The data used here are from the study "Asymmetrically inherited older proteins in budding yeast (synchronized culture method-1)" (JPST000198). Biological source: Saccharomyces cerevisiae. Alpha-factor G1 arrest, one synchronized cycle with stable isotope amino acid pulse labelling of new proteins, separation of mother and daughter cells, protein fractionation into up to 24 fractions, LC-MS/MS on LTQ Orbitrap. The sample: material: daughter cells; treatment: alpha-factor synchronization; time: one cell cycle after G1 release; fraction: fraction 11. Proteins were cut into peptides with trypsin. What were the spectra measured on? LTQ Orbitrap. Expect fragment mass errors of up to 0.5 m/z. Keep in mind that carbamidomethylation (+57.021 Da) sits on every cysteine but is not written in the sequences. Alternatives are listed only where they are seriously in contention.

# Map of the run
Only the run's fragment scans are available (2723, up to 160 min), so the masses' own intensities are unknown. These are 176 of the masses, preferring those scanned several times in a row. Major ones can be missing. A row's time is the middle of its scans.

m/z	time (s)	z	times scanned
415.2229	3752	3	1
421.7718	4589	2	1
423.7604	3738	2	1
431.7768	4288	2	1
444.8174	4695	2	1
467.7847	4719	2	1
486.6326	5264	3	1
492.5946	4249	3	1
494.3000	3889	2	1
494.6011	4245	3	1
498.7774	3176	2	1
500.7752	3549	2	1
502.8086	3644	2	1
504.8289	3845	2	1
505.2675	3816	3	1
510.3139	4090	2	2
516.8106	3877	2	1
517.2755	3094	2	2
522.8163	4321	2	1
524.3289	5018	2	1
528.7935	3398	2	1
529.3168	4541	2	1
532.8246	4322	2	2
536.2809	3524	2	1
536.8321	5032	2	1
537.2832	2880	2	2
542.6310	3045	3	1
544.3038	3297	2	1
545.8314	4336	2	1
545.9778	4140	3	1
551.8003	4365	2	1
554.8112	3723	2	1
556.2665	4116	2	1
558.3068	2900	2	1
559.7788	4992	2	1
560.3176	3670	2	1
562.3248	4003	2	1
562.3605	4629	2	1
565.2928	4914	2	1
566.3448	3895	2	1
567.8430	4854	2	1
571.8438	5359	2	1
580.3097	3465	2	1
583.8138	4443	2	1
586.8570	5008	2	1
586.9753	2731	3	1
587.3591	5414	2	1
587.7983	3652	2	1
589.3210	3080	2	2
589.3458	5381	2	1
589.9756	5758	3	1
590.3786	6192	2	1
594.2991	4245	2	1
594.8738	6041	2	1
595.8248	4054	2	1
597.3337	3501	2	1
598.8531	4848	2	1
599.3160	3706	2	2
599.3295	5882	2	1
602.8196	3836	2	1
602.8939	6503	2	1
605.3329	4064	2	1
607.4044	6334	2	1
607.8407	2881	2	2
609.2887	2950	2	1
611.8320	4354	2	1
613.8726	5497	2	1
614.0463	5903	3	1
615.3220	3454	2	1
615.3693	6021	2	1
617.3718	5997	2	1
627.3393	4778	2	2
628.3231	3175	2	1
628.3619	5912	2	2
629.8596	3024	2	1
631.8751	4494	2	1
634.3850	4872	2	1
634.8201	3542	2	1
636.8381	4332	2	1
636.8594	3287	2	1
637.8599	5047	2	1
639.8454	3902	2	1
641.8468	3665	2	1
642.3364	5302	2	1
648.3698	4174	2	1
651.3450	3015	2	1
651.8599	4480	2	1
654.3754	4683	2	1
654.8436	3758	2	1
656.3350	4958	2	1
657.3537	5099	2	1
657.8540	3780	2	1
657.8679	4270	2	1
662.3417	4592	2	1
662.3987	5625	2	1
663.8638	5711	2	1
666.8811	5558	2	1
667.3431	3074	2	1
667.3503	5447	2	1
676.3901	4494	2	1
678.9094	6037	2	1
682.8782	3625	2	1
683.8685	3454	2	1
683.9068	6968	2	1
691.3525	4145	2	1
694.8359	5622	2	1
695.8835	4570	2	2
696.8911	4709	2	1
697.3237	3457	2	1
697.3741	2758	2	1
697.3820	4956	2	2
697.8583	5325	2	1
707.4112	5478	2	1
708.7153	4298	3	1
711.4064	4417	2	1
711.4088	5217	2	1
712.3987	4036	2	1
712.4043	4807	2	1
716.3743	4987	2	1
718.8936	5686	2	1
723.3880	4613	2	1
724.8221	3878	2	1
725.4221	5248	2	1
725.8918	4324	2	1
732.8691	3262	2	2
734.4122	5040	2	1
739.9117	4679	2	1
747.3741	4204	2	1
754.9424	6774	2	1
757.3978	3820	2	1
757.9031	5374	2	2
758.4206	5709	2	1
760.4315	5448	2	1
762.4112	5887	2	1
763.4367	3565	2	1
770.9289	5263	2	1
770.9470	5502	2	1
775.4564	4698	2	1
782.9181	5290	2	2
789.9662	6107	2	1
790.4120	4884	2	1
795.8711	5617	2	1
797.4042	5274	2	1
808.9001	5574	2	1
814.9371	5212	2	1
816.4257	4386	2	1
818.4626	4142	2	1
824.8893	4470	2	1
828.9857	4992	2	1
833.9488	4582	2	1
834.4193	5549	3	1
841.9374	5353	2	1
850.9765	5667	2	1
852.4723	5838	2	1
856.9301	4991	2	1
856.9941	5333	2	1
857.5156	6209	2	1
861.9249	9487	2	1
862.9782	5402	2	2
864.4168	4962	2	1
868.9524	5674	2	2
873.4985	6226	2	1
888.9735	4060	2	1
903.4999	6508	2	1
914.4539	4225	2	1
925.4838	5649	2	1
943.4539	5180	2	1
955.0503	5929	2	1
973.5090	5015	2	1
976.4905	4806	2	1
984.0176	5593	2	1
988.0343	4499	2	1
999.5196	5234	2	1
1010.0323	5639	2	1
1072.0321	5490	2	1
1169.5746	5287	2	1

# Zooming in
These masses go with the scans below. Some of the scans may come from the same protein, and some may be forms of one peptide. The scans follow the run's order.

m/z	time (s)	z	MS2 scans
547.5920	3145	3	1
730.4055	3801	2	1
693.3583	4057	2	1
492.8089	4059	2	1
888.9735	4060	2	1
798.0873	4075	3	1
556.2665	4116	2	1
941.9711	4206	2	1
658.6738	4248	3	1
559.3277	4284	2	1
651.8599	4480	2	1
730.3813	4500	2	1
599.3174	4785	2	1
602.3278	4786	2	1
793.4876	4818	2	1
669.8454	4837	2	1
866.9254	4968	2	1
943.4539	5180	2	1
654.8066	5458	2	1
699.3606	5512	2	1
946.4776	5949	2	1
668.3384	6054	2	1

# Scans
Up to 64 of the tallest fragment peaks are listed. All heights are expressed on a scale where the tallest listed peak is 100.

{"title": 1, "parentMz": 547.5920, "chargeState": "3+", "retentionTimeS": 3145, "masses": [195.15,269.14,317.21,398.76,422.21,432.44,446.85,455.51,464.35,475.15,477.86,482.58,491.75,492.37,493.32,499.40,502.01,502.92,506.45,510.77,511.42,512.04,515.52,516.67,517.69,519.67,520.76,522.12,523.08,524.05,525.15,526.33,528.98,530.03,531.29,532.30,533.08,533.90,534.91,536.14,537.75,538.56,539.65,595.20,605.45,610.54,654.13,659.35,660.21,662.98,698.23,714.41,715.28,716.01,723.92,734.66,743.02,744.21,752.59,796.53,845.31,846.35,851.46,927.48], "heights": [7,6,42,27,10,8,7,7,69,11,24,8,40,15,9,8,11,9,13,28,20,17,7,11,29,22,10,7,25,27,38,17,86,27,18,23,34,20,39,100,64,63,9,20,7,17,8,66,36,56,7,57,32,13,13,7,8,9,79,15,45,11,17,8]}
Suggested sequence: HGQVYEMHLNDAAR
Assignment confidence: 99%
From: Aminodeoxychorismate synthase (ABZ1, P37254)
Peak annotations:
195.15  b2
317.21  y3
398.76  y7²⁺
422.21  b4
432.44  y4
464.35  y8²⁺
491.75  b8²⁺
528.98  y9²⁺
605.45  b10²⁺
610.54  y10²⁺
659.35  y6
660.21  y6 13C
662.98  b11²⁺
698.23  b12²⁺
714.41  b6
715.28  b6 13C
723.92  y12²⁺
752.59  y13²⁺
796.53  y7
845.31  b7
846.35  b7 13C
927.48  y8

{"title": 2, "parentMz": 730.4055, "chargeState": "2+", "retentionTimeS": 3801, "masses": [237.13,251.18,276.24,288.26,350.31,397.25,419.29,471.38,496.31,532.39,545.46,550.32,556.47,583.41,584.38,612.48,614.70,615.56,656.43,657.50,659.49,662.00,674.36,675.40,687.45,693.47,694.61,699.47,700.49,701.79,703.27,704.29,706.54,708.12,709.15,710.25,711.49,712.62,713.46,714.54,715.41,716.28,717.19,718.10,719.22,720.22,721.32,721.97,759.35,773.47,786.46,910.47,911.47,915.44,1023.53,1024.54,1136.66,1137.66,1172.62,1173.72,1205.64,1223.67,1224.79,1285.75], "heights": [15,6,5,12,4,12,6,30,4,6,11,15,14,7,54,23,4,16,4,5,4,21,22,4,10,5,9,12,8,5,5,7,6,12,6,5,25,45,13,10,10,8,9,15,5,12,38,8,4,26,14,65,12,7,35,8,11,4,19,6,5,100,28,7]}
Suggested sequence: HVSILHVEQELR
Assignment confidence: 99%
From: Protein GCN20 (GCN20, P43535)
Peak annotations:
237.13  b2
288.26  y2
419.29  b4-H2O
532.39  b5-H2O
545.46  y4
550.32  b5
612.48  y10²⁺
656.43  y5-H2O
659.49  a6
662.00  y11²⁺
674.36  y5
675.40  y5 13C
687.45  b6
721.32  p-H2O²⁺
773.47  y6
786.46  b7
910.47  y7
911.47  y7 13C
915.44  b8
1023.53  y8
1024.54  y8 13C
1136.66  y9
1137.66  y9 13C
1172.62  b10
1173.72  b10 13C
1205.64  y10-H2O
1223.67  y10
1224.79  y10 13C
1285.75  b11

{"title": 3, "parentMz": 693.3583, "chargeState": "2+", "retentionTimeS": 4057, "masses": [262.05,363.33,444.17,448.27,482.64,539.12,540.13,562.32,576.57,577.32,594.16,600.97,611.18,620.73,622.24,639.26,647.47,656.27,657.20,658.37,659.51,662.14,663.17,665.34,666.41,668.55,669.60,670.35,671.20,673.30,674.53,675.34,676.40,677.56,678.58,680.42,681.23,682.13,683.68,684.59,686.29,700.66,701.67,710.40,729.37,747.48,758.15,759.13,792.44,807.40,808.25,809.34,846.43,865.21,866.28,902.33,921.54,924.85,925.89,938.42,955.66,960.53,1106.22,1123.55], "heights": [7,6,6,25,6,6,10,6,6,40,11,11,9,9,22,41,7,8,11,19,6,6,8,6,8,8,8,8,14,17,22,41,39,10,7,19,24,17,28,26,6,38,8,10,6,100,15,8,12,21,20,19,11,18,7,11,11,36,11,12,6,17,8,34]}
Suggested sequence: VYYNVAVESVSR
Assignment confidence: 99%
From: YAP1-binding protein 1 (YBP1, P38315)
Peak annotations:
262.05  y2
448.27  y4
540.13  b4
562.32  y10²⁺
577.32  y5
622.24  b5-NH3
639.26  b5
658.37  y6-H2O
659.51  y6-H2O 13C
676.40  y6
677.56  y6 13C
710.40  b6
729.37  y7-H2O
747.48  y7
792.44  b7-NH3
846.43  y8
921.54  b8-NH3
938.42  b8
960.53  y9
1123.55  y10

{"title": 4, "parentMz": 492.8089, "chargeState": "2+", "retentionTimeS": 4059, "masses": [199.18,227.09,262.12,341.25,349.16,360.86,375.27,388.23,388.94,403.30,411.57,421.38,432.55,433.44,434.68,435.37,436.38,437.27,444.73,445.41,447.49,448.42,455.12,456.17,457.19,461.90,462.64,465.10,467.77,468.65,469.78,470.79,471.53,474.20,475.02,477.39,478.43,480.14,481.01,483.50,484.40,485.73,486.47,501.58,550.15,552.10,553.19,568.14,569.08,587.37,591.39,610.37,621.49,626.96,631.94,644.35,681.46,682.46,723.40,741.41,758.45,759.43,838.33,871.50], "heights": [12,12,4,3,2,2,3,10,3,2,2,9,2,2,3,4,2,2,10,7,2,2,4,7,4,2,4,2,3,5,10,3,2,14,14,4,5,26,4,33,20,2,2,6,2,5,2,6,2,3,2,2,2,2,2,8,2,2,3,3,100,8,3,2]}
Suggested sequence: LINGVILDK
Assignment confidence: 99%
From: T-complex protein 1 subunit epsilon (CCT5, P40413)
Peak annotations:
199.18  a2
227.09  b2
262.12  y2
341.25  b3
375.27  y3
480.14  b5-NH3
481.01  b5-NH3 13C
483.50  p-H2O²⁺
587.37  y5
610.37  b6
644.35  y6
723.40  b7
741.41  y7-NH3
758.45  y7
759.43  y7 13C
871.50  y8

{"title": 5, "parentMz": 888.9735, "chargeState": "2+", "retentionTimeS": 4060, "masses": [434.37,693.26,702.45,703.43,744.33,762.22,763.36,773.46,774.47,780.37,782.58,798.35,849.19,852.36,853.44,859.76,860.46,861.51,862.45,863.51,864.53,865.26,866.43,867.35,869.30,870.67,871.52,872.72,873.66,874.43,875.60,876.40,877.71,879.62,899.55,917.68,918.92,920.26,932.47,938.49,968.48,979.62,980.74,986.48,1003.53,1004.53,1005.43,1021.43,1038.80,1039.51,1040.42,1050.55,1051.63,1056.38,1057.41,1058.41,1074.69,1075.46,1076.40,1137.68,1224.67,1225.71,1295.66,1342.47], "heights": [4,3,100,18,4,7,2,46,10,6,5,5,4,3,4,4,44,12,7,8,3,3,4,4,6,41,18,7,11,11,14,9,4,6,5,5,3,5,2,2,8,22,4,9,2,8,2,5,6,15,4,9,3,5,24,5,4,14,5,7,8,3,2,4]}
Suggested sequence: not identified

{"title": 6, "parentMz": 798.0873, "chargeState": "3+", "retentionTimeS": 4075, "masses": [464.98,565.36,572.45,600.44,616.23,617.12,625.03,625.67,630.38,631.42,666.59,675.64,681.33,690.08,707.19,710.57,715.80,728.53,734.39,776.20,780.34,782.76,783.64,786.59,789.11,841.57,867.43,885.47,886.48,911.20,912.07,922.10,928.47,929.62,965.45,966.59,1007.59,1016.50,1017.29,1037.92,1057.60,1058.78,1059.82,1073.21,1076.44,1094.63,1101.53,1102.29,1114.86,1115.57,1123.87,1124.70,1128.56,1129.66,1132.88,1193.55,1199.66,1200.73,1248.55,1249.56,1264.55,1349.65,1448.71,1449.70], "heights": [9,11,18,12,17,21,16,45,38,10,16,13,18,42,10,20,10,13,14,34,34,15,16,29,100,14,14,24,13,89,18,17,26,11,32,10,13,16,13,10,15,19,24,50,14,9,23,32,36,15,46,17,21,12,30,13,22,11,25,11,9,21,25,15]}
Suggested sequence: YRTEALSGESVAAESIRPNLTK
Assignment confidence: 99%
From: Cell division control protein 11 (CDC11, P32458)
Peak annotations:
464.98  y8²⁺
572.45  y5
600.44  y11²⁺
715.80  b20³⁺
728.53  y6
734.39  b6
776.20  b15²⁺
786.59  y15²⁺
841.57  y7
911.20  b17²⁺
922.10  y18²⁺
928.47  y8
929.62  y8 13C
1007.59  b9 or b19-H2O²⁺
1016.50  b19²⁺
1057.60  y9
1073.21  b20²⁺
1076.44  b10-H2O
1094.63  b10
1114.86  y21²⁺ or b21-H2O²⁺
1123.87  b21²⁺
1128.56  y10
1129.66  y10 13C
1193.55  b11
1199.66  y11
1200.73  y11 13C
1264.55  b12

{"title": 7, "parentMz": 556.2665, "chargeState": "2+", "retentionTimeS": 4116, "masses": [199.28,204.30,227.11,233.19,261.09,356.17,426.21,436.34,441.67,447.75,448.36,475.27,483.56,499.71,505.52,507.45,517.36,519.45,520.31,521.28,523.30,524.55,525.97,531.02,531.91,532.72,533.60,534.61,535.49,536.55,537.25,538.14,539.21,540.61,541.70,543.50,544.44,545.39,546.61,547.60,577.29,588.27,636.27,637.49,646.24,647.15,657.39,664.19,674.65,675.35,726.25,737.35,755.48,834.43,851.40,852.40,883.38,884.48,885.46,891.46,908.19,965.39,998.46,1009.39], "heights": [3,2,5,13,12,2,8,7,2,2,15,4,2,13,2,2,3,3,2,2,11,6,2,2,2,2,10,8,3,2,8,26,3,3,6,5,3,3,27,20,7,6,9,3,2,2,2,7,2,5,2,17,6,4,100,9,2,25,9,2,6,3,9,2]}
Suggested sequence: IFNCEPFGK
Assignment confidence: 99%
From: Autophagy-related protein 18 (ATG18, P43601)
Peak annotations:
204.30  y2
233.19  a2
261.09  b2
426.21  y7²⁺
448.36  y4
499.71  y8²⁺
577.29  y5
636.27  a5
646.24  b5-H2O
664.19  b5
737.35  y6
834.43  y7-NH3
851.40  y7
852.40  y7 13C
891.46  b7-NH3
965.39  b8
998.46  y8

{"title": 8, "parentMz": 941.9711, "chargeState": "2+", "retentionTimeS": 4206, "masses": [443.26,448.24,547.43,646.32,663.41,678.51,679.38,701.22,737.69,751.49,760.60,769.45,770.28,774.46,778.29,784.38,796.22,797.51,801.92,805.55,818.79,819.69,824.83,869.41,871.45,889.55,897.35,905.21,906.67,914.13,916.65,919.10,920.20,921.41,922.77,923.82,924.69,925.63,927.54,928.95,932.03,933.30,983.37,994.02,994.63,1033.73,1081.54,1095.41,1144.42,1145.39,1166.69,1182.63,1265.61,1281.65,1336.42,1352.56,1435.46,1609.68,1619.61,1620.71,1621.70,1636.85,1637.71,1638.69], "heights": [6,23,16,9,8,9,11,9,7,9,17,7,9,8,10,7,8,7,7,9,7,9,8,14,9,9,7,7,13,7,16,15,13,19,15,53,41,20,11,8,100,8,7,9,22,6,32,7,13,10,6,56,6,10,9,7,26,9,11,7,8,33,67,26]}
Suggested sequence: ICQEAVTSGYQVVSVSR
Assignment confidence: 99%
From: MIOREX complex component 2 (COQ11, Q05892)
Peak annotations:
448.24  y4
547.43  y5
646.32  y6
701.22  b6
774.46  y7
784.38  b7-H2O
805.55  y15²⁺
871.45  b8-H2O
889.55  b8
933.30  p-H2O²⁺
994.63  y9
1081.54  y10
1182.63  y11
1281.65  y12
1336.42  b12
1352.56  y13
1435.46  b13
1609.68  y15
1621.70  b15

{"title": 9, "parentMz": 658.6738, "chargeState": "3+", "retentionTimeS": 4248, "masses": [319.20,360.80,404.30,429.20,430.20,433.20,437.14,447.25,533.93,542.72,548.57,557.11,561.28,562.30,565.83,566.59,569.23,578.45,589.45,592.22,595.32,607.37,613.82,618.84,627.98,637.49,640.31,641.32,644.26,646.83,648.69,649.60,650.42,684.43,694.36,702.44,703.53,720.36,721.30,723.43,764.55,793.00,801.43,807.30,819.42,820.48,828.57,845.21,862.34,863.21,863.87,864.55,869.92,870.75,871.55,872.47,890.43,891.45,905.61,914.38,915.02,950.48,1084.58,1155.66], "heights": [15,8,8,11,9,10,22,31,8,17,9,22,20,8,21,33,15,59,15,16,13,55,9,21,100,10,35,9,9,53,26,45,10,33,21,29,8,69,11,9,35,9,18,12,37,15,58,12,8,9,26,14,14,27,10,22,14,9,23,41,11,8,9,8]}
Suggested sequence: MTAEKPDPTLAVICGAATK
Assignment confidence: 99%
From: Acetyl-CoA carboxylase (ACC1, Q00955)
Peak annotations:
319.20  y3
360.80  y7²⁺
429.20  y5-H2O
433.20  b4
447.25  y5
533.93  b10-H2O²⁺
542.72  b10²⁺
561.28  b5
562.30  b5 13C
569.23  b11-H2O²⁺
578.45  b11²⁺
607.37  y6
618.84  b12-H2O²⁺
627.98  b12²⁺
640.31  b6-H2O
684.43  b13²⁺
720.36  y7
721.30  y7 13C
764.55  b14²⁺
793.00  b15²⁺
801.43  y8-H2O
819.42  y8
820.48  y8 13C
828.57  b16²⁺
862.34  y17-H2O²⁺
863.87  b17²⁺
872.47  y9-H2O
890.43  y9
891.45  y9 13C
905.61  b18-H2O²⁺
914.38  b18²⁺
1084.58  b10
1155.66  b11

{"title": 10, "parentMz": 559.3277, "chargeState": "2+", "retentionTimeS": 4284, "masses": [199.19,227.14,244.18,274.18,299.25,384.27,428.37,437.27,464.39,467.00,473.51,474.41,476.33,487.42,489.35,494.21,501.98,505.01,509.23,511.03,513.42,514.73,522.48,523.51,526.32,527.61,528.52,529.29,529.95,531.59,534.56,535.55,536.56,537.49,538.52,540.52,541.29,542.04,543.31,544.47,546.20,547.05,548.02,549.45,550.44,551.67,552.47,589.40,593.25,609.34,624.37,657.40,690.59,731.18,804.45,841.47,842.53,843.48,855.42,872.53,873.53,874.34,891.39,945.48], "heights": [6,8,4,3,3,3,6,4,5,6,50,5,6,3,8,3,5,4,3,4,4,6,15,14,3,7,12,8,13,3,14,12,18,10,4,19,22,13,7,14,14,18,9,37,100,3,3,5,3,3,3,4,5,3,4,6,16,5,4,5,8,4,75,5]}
Suggested sequence: LLSNTLDLTK
Assignment confidence: 99%
From: Protein MLP1 (MLP1, Q02455)
Peak annotations:
199.19  a2
227.14  b2
428.37  b4
476.33  y4
550.44  p-H2O²⁺
589.40  y5
624.37  b6-H2O
804.45  y7
842.53  a8
873.53  y8-H2O
891.39  y8

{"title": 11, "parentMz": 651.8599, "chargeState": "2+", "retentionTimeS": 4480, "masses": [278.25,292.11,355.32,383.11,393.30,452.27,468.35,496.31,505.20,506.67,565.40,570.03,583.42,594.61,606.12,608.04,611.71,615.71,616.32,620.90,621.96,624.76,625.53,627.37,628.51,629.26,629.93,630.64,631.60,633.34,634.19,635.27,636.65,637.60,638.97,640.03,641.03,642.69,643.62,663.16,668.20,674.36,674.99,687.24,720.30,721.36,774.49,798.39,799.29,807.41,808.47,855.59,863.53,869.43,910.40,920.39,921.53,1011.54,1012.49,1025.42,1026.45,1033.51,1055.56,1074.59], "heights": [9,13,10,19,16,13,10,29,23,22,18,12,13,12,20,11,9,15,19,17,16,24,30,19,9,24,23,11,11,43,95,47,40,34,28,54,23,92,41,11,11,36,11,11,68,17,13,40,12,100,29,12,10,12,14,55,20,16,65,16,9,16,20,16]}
Suggested sequence: VGIILSGGNVDMK
Assignment confidence: 99%
From: L-threo-3-hydroxyaspartate ammonia-lyase (SRY1, P36007)
Peak annotations:
278.25  y2
355.32  a4
383.11  b4
393.30  y3
468.35  a5
496.31  b5
583.42  b6
606.12  y5
642.69  p-H2O²⁺
663.16  y6
720.30  y7
721.36  y7 13C
807.41  y8
808.47  y8 13C
920.39  y9
921.53  y9 13C
1033.51  y10

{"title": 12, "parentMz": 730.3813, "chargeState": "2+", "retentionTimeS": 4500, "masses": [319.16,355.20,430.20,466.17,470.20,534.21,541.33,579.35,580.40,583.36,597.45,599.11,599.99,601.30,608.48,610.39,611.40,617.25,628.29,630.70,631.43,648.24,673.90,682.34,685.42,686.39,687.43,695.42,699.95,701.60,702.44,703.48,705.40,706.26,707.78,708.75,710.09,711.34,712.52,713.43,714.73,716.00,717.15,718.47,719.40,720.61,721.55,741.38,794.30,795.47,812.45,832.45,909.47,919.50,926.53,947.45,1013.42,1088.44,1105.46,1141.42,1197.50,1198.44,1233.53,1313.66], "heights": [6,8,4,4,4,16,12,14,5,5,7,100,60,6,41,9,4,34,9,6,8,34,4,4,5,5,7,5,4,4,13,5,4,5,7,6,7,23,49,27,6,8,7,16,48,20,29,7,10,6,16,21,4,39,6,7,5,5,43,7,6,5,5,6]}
Suggested sequence: LLQWSIANSQGDK
Assignment confidence: 99%
From: Hsp70 nucleotide exchange factor FES1 (FES1, P38260)
Peak annotations:
319.16  y3
355.20  b3
430.20  y4-NH3
534.21  y5
541.33  b4
608.48  y11-H2O²⁺
610.39  b5-H2O
617.25  y11²⁺
628.29  b5
648.24  y6
673.90  y12²⁺
719.40  y7
721.55  p-H2O²⁺
741.38  b6
794.30  b7-H2O
812.45  b7
832.45  y8
909.47  b8-NH3
919.50  y9
926.53  b8
1013.42  b9
1088.44  y10-NH3
1105.46  y10
1233.53  y11
1313.66  b12

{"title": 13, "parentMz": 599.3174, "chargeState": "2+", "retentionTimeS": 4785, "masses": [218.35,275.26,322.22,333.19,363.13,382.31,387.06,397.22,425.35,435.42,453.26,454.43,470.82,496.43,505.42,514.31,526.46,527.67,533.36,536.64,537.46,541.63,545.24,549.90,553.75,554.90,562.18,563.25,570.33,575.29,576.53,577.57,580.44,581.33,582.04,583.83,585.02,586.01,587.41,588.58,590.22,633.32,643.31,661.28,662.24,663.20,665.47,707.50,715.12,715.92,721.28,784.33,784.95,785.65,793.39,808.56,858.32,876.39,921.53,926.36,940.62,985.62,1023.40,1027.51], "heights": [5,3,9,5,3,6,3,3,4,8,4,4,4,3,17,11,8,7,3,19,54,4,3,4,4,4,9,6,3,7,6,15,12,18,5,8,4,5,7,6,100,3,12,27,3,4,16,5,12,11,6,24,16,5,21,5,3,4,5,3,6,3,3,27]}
Suggested sequence: VASFQETLFR
Assignment confidence: 99%
From: Broad-range acid phosphatase DET1 (DET1, Q99288)
Peak annotations:
322.22  y2
435.42  y3
505.42  y8-H2O²⁺ or a5
514.31  y8²⁺
533.36  b5
536.64  y4
590.22  p-H2O²⁺
665.47  y5
793.39  y6
876.39  b8
940.62  y7
1027.51  y8

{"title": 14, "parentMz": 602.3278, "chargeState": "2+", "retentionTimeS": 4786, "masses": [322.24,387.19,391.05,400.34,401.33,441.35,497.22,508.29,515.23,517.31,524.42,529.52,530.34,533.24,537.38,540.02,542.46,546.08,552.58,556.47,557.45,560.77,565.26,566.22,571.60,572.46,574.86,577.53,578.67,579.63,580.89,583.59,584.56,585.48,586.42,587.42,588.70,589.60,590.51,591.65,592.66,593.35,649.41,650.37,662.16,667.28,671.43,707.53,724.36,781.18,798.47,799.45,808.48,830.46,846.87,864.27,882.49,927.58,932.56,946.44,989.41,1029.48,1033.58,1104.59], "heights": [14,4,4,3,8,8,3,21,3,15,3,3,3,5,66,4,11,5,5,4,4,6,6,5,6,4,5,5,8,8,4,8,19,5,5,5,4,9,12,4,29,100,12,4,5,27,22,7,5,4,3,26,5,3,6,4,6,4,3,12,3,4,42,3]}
Against scan 13, this peptide measures about 6.02 Da heavier. Shared peaks include that scan's b5. Moved by the same mass: that scan's y3 to 441.35, y4 to 542.46, y5 to 671.43, y6 to 799.45, y7 to 946.44.
Suggested sequence: VASFQETLFR[Label:13C(6)]
Assignment confidence: 99%
From: Broad-range acid phosphatase DET1 (DET1, Q99288)
Peak annotations:
387.19  b4-H2O
441.35  y3
508.29  y8-H2O²⁺
515.23  b5-H2O
517.31  y8²⁺
524.42  y4-H2O
533.24  b5
542.46  y4
593.35  p-H2O²⁺
671.43  y5
799.45  y6
946.44  y7
1033.58  y8
1104.59  y9

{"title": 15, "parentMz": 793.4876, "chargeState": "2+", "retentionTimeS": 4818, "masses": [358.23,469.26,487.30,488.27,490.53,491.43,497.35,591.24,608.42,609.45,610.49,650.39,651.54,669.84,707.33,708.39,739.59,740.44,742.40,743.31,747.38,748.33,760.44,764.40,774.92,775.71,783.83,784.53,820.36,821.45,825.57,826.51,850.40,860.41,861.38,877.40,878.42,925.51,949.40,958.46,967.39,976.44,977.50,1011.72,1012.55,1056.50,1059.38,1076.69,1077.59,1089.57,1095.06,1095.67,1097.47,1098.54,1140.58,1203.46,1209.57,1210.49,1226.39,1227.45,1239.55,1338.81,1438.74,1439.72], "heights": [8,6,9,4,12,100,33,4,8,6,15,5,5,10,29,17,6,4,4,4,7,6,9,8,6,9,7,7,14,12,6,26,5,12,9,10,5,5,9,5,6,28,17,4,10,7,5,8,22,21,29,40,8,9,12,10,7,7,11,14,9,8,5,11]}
Suggested sequence: FIILFMLVVYTII with an M+1 precursor
Assignment confidence: 35%
Close rivals: something else (confidence 65%)
Peak annotations:
469.26  b4-H2O
487.30  b4
591.24  y5-NH3
608.42  y5
707.33  y6
708.39  y6 13C
747.38  b6-H2O
783.83  p-H2O²⁺
820.36  y7
850.40  a7
860.41  b7-H2O
1076.69  b9
1098.54  y9
1239.55  b10

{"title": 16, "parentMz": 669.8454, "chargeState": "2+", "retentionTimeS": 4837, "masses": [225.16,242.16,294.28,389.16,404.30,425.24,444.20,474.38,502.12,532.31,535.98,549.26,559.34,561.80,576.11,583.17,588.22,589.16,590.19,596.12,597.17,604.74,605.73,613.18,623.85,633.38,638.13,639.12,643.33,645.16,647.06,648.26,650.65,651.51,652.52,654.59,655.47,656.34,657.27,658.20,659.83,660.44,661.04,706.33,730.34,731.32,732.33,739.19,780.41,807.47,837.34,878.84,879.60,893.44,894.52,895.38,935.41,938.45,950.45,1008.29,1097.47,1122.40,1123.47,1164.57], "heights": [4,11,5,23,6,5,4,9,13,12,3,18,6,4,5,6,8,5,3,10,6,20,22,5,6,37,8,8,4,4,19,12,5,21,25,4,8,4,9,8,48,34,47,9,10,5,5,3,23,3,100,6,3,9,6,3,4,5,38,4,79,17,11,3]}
Suggested sequence: LQFIGFTQNDR
Assignment confidence: 99%
From: Pro-apoptotic serine protease NMA111 (NMA111, P53920)
Peak annotations:
225.16  b2-NH3
242.16  b2
389.16  b3
404.30  y3
474.38  a4
532.31  y4
549.26  y9²⁺
559.34  b5
633.38  y5
660.44  p-H2O²⁺
706.33  b6
780.41  y6
807.47  b7
837.34  y7
935.41  b8
950.45  y8
1097.47  y9
1164.57  b10

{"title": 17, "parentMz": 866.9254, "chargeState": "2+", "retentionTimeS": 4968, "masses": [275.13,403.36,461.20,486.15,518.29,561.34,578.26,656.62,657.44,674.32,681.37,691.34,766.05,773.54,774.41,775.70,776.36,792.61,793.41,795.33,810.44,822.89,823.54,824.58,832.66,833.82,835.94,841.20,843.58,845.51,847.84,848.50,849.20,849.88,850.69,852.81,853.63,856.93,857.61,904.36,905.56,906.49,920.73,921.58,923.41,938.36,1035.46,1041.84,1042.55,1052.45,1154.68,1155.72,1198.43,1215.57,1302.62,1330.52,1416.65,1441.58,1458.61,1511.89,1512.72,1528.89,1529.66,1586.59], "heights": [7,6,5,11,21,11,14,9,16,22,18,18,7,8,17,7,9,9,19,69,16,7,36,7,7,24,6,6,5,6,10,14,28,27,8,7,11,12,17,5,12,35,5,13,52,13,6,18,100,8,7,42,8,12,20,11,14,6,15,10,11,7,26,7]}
Suggested sequence: GQMNFILQNYDQAGK[Label:13C(6)]
Assignment confidence: 70%
Close rivals: something else (confidence 30%)
From: Mitochondrial import receptor subunit TOM70 (TOM70, P07213), if the peptide is right
Peak annotations:
561.34  b5-NH3
578.26  b5
674.32  b6-NH3
691.34  b6
774.41  y13²⁺
1042.55  y9
1155.72  y10
1302.62  y11
1416.65  y12

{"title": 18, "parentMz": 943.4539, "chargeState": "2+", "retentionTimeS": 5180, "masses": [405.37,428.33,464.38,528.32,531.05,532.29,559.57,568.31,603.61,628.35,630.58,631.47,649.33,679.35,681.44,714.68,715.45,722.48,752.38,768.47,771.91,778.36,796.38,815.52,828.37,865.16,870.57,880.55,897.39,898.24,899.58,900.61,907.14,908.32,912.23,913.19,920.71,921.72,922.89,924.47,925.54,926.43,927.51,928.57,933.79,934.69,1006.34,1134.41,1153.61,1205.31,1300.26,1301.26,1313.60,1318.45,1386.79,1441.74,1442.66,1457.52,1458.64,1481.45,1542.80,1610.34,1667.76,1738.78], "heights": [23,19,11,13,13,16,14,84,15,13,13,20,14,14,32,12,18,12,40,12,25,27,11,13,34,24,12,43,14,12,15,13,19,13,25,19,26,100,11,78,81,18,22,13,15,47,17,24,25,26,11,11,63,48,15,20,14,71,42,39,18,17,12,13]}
Suggested sequence: VMITQCCIQALYETR
Assignment confidence: 99%
From: rRNA-processing protein UTP23 (UTP23, Q12339)
Peak annotations:
405.37  y3
568.31  y4
681.44  y5
715.45  b6-H2O
752.38  y6
771.91  y12²⁺
828.37  y13²⁺
880.55  y7
934.69  p-H2O²⁺
1006.34  b8
1134.41  b9
1153.61  y9
1313.60  y10
1318.45  b11
1441.74  y11
1442.66  y11 13C
1481.45  b12
1542.80  y12

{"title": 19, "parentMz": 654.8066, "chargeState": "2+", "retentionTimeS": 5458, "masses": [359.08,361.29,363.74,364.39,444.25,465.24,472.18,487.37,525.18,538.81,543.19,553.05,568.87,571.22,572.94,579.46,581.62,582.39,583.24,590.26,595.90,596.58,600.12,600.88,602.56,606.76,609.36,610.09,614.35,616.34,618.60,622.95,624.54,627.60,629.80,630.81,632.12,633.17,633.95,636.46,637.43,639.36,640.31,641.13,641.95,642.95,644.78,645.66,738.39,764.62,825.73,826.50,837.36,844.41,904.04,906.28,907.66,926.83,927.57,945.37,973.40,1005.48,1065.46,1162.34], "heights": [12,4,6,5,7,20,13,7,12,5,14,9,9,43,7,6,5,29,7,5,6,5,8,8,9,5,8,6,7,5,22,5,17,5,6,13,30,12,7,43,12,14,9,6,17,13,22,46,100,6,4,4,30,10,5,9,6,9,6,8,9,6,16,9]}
Suggested sequence: GWDLVSWTGCK
Assignment confidence: 99%
From: Protein SST2 (SST2, P11972)
Peak annotations:
359.08  b3
444.25  a4
465.24  y4
472.18  b4
571.22  b5
645.66  p-H2O²⁺
738.39  y6
837.36  y7
844.41  b7
945.37  b8
1065.46  y9
1162.34  b10

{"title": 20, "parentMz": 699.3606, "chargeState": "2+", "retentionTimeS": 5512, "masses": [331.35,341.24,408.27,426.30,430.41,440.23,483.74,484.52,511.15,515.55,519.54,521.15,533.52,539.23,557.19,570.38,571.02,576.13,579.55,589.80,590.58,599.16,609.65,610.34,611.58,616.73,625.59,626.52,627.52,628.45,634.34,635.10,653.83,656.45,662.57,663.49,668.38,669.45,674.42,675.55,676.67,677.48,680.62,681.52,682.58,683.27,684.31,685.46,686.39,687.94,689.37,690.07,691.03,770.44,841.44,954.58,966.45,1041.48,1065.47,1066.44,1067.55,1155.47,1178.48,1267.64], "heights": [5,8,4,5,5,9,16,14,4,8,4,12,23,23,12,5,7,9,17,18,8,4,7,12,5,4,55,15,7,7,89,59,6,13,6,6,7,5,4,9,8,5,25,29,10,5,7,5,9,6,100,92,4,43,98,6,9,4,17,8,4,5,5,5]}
Suggested sequence: EINSIAPMFFTK
Assignment confidence: 99%
From: Zinc-regulated GTPase metalloprotein activator 1 (ZNG1, P53729)
Peak annotations:
426.30  b4-H2O
521.15  y9²⁺
539.23  b5-H2O
557.19  b5
610.34  b6-H2O
628.45  b6
656.45  y5-NH3
690.07  p-H2O²⁺
770.44  y6
841.44  y7
954.58  y8
1041.48  y9
1155.47  y10

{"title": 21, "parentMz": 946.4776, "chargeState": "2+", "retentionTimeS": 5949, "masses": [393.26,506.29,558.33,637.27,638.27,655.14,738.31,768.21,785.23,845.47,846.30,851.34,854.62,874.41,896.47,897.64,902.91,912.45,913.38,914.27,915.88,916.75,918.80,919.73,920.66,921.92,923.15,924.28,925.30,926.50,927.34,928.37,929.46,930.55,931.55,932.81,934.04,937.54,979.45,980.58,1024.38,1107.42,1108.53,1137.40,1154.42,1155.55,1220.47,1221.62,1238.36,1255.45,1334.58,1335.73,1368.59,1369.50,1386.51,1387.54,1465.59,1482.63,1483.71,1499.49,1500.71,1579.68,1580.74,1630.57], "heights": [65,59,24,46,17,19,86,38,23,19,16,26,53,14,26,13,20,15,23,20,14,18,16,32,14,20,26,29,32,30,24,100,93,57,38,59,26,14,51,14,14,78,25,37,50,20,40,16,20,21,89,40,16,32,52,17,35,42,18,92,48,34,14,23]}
Suggested sequence: ALQNMNLQQITMIMDK
Assignment confidence: 99%
From: Vacuolar protein-sorting-associated protein 46 (DID2, P69771)
Peak annotations:
393.26  y3
506.29  y4
558.33  b5
637.27  y5
638.27  y5 13C
655.14  b6-NH3
738.31  y6
768.21  b7-NH3
785.23  b7
845.47  y14-H2O²⁺
851.34  y7
854.62  y14²⁺
896.47  b8-NH3
897.64  b8-NH3 13C
913.38  b8
937.54  p-H2O²⁺
979.45  y8
980.58  y8 13C
1024.38  b9-NH3
1107.42  y9
1108.53  y9 13C
1154.42  b10
1155.55  b10 13C
1220.47  y10
1221.62  y10 13C
1255.45  b11
1334.58  y11
1335.73  y11 13C
1368.59  b12-H2O
1386.51  b12
1387.54  b12 13C
1465.59  y12
1499.49  b13
1579.68  y13
1580.74  y13 13C
1630.57  b14

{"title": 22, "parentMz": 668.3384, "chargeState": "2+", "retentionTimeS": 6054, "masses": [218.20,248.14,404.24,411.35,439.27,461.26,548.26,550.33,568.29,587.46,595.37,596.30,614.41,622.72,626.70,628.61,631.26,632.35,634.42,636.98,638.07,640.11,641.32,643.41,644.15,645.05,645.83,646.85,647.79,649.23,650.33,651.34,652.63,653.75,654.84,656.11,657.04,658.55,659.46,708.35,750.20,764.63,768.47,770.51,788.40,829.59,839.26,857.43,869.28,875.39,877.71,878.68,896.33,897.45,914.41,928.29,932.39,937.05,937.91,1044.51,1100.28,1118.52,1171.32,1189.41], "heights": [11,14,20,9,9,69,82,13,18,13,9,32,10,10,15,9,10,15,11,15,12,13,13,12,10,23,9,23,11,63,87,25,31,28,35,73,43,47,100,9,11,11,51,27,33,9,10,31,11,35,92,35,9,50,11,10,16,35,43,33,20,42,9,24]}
Suggested sequence: GSFFETLSGWAK[Label:13C(6)]
Assignment confidence: 99%
From: Acetyl-CoA carboxylase (ACC1, Q00955)
Peak annotations:
439.27  b4
550.33  b5-H2O
568.29  b5
596.30  y10²⁺
640.11  y11²⁺
659.46  p-H2O²⁺
768.47  y7
869.28  b8
897.45  y8
1044.51  y9

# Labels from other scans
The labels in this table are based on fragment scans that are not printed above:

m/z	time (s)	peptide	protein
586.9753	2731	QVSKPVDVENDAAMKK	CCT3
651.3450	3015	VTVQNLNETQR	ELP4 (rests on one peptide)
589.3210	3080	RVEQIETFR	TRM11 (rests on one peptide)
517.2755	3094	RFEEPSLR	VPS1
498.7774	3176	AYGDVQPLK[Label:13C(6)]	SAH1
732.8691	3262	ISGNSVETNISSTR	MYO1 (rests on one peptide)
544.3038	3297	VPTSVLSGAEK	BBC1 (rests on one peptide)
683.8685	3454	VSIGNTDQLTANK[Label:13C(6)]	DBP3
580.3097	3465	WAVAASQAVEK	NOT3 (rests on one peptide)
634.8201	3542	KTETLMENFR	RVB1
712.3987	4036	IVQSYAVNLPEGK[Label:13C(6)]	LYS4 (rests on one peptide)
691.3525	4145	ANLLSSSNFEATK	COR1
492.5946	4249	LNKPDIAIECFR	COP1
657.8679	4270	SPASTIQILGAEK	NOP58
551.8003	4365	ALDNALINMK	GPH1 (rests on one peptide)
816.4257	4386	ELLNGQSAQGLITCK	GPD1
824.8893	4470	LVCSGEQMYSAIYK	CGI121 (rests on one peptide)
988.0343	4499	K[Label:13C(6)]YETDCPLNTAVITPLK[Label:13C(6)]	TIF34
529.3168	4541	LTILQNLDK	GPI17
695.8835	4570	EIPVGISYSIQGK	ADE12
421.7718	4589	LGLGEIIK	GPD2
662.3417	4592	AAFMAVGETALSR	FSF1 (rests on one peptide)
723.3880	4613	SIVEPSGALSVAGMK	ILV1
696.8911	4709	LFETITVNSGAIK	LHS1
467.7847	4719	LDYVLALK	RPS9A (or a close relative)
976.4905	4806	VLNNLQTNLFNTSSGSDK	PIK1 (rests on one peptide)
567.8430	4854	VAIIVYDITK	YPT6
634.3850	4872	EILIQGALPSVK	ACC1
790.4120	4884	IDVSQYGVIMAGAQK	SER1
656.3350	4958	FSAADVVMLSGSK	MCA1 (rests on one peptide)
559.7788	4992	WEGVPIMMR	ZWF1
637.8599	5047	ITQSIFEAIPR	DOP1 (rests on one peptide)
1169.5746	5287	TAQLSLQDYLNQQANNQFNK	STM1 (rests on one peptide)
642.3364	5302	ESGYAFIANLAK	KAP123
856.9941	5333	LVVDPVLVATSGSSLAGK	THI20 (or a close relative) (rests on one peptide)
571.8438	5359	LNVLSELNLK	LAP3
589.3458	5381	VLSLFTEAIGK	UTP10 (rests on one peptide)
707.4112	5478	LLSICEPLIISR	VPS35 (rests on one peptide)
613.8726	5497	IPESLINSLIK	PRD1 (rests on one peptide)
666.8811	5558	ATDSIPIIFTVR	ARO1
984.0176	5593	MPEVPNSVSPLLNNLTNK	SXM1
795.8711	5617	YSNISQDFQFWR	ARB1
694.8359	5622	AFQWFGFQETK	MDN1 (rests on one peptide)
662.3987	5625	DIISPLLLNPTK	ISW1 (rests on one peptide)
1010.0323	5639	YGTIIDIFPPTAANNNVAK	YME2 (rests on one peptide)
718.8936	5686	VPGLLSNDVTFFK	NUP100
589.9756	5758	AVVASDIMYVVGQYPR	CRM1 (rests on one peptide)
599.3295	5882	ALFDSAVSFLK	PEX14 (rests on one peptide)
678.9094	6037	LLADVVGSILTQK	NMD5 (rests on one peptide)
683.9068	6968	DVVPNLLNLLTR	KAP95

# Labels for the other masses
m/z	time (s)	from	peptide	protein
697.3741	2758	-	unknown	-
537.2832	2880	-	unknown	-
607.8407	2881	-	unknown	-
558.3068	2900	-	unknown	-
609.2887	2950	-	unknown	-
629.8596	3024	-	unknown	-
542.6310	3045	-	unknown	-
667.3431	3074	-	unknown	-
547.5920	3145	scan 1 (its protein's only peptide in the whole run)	HGQVYEMHLNDAAR	ABZ1 (rests on one peptide)
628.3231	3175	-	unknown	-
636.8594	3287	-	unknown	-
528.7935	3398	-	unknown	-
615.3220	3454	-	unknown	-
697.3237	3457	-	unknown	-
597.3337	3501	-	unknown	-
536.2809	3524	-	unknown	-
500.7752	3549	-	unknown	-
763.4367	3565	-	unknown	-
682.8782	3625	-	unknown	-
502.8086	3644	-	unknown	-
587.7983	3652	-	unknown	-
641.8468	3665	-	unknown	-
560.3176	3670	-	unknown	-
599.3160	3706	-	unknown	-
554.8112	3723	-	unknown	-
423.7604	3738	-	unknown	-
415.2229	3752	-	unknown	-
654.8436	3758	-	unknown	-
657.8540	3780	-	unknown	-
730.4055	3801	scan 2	HVSILHVEQELR	GCN20
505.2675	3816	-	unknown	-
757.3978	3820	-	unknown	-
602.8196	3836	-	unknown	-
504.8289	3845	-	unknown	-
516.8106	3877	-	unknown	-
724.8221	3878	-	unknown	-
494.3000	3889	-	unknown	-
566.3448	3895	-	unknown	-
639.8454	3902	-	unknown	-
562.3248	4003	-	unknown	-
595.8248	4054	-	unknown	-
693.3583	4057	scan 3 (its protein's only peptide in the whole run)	VYYNVAVESVSR	YBP1 (rests on one peptide)
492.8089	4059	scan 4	LINGVILDK	CCT5
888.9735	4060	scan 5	unknown	-
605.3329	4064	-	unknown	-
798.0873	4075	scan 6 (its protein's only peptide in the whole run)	YRTEALSGESVAAESIRPNLTK	CDC11 (rests on one peptide)
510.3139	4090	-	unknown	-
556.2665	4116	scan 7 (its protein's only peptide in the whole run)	IFNCEPFGK	ATG18 (rests on one peptide)
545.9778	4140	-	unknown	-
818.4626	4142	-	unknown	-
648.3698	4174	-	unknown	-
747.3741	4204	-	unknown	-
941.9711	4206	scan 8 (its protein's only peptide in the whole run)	ICQEAVTSGYQVVSVSR	COQ11 (rests on one peptide)
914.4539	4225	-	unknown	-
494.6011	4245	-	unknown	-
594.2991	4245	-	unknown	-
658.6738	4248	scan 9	MTAEKPDPTLAVICGAATK	ACC1
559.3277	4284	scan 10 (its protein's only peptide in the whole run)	LLSNTLDLTK	MLP1 (rests on one peptide)
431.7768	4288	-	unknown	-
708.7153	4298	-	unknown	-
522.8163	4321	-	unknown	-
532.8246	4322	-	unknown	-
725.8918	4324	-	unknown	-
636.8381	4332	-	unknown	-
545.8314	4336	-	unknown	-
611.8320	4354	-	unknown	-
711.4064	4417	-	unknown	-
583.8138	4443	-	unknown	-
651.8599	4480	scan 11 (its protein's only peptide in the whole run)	VGIILSGGNVDMK	SRY1 (rests on one peptide)
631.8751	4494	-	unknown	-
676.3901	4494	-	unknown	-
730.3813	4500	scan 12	LLQWSIANSQGDK	FES1
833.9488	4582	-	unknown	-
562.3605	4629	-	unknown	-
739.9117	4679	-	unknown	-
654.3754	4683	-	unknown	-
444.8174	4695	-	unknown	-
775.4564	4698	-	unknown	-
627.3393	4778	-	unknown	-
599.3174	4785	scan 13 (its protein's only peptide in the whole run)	VASFQETLFR	DET1 (rests on one peptide)
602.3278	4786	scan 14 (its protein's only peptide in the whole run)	VASFQETLFR[Label:13C(6)]	DET1 (rests on one peptide)
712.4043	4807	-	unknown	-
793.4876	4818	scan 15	FIILFMLVVYTII with an M+1 precursor (only a guess)	-
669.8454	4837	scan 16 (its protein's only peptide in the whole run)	LQFIGFTQNDR	NMA111 (rests on one peptide)
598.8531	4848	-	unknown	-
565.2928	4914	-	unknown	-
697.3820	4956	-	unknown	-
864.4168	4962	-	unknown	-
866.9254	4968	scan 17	GQMNFILQNYDQAGK[Label:13C(6)] (uncertain)	TOM70, if the peptide is right
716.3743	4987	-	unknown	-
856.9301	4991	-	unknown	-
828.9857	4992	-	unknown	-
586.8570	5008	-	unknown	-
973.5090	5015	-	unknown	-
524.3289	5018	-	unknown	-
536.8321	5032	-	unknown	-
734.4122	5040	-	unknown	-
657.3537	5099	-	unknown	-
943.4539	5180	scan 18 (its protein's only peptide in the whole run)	VMITQCCIQALYETR	UTP23 (rests on one peptide)
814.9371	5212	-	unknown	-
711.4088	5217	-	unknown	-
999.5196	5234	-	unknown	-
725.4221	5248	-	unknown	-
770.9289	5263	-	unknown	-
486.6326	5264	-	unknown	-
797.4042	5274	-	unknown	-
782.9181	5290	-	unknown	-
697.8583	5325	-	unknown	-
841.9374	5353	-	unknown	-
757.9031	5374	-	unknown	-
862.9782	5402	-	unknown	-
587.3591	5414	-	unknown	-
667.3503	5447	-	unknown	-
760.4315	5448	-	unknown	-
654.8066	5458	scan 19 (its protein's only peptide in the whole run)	GWDLVSWTGCK	SST2 (rests on one peptide)
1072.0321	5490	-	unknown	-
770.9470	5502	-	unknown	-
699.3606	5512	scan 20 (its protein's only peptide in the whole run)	EINSIAPMFFTK	ZNG1 (rests on one peptide)
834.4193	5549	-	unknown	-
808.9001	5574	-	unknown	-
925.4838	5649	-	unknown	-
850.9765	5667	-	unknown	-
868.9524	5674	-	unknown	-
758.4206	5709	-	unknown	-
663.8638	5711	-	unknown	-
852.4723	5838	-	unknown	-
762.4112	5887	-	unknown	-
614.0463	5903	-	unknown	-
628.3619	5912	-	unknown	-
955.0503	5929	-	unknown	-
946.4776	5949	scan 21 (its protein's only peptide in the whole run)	ALQNMNLQQITMIMDK	DID2 (rests on one peptide)
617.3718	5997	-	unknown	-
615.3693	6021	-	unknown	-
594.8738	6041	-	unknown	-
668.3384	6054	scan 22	GSFFETLSGWAK[Label:13C(6)]	ACC1
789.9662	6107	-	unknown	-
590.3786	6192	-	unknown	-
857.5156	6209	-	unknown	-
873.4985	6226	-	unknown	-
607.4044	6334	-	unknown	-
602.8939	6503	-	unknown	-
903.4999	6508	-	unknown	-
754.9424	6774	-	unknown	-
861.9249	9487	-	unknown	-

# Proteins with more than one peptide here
- Scans 9 and 22: 2 peptides of Acetyl-CoA carboxylase (ACC1, Q00955). These scans cover residues 570-588 and 1864-1875 of its 2233 residues.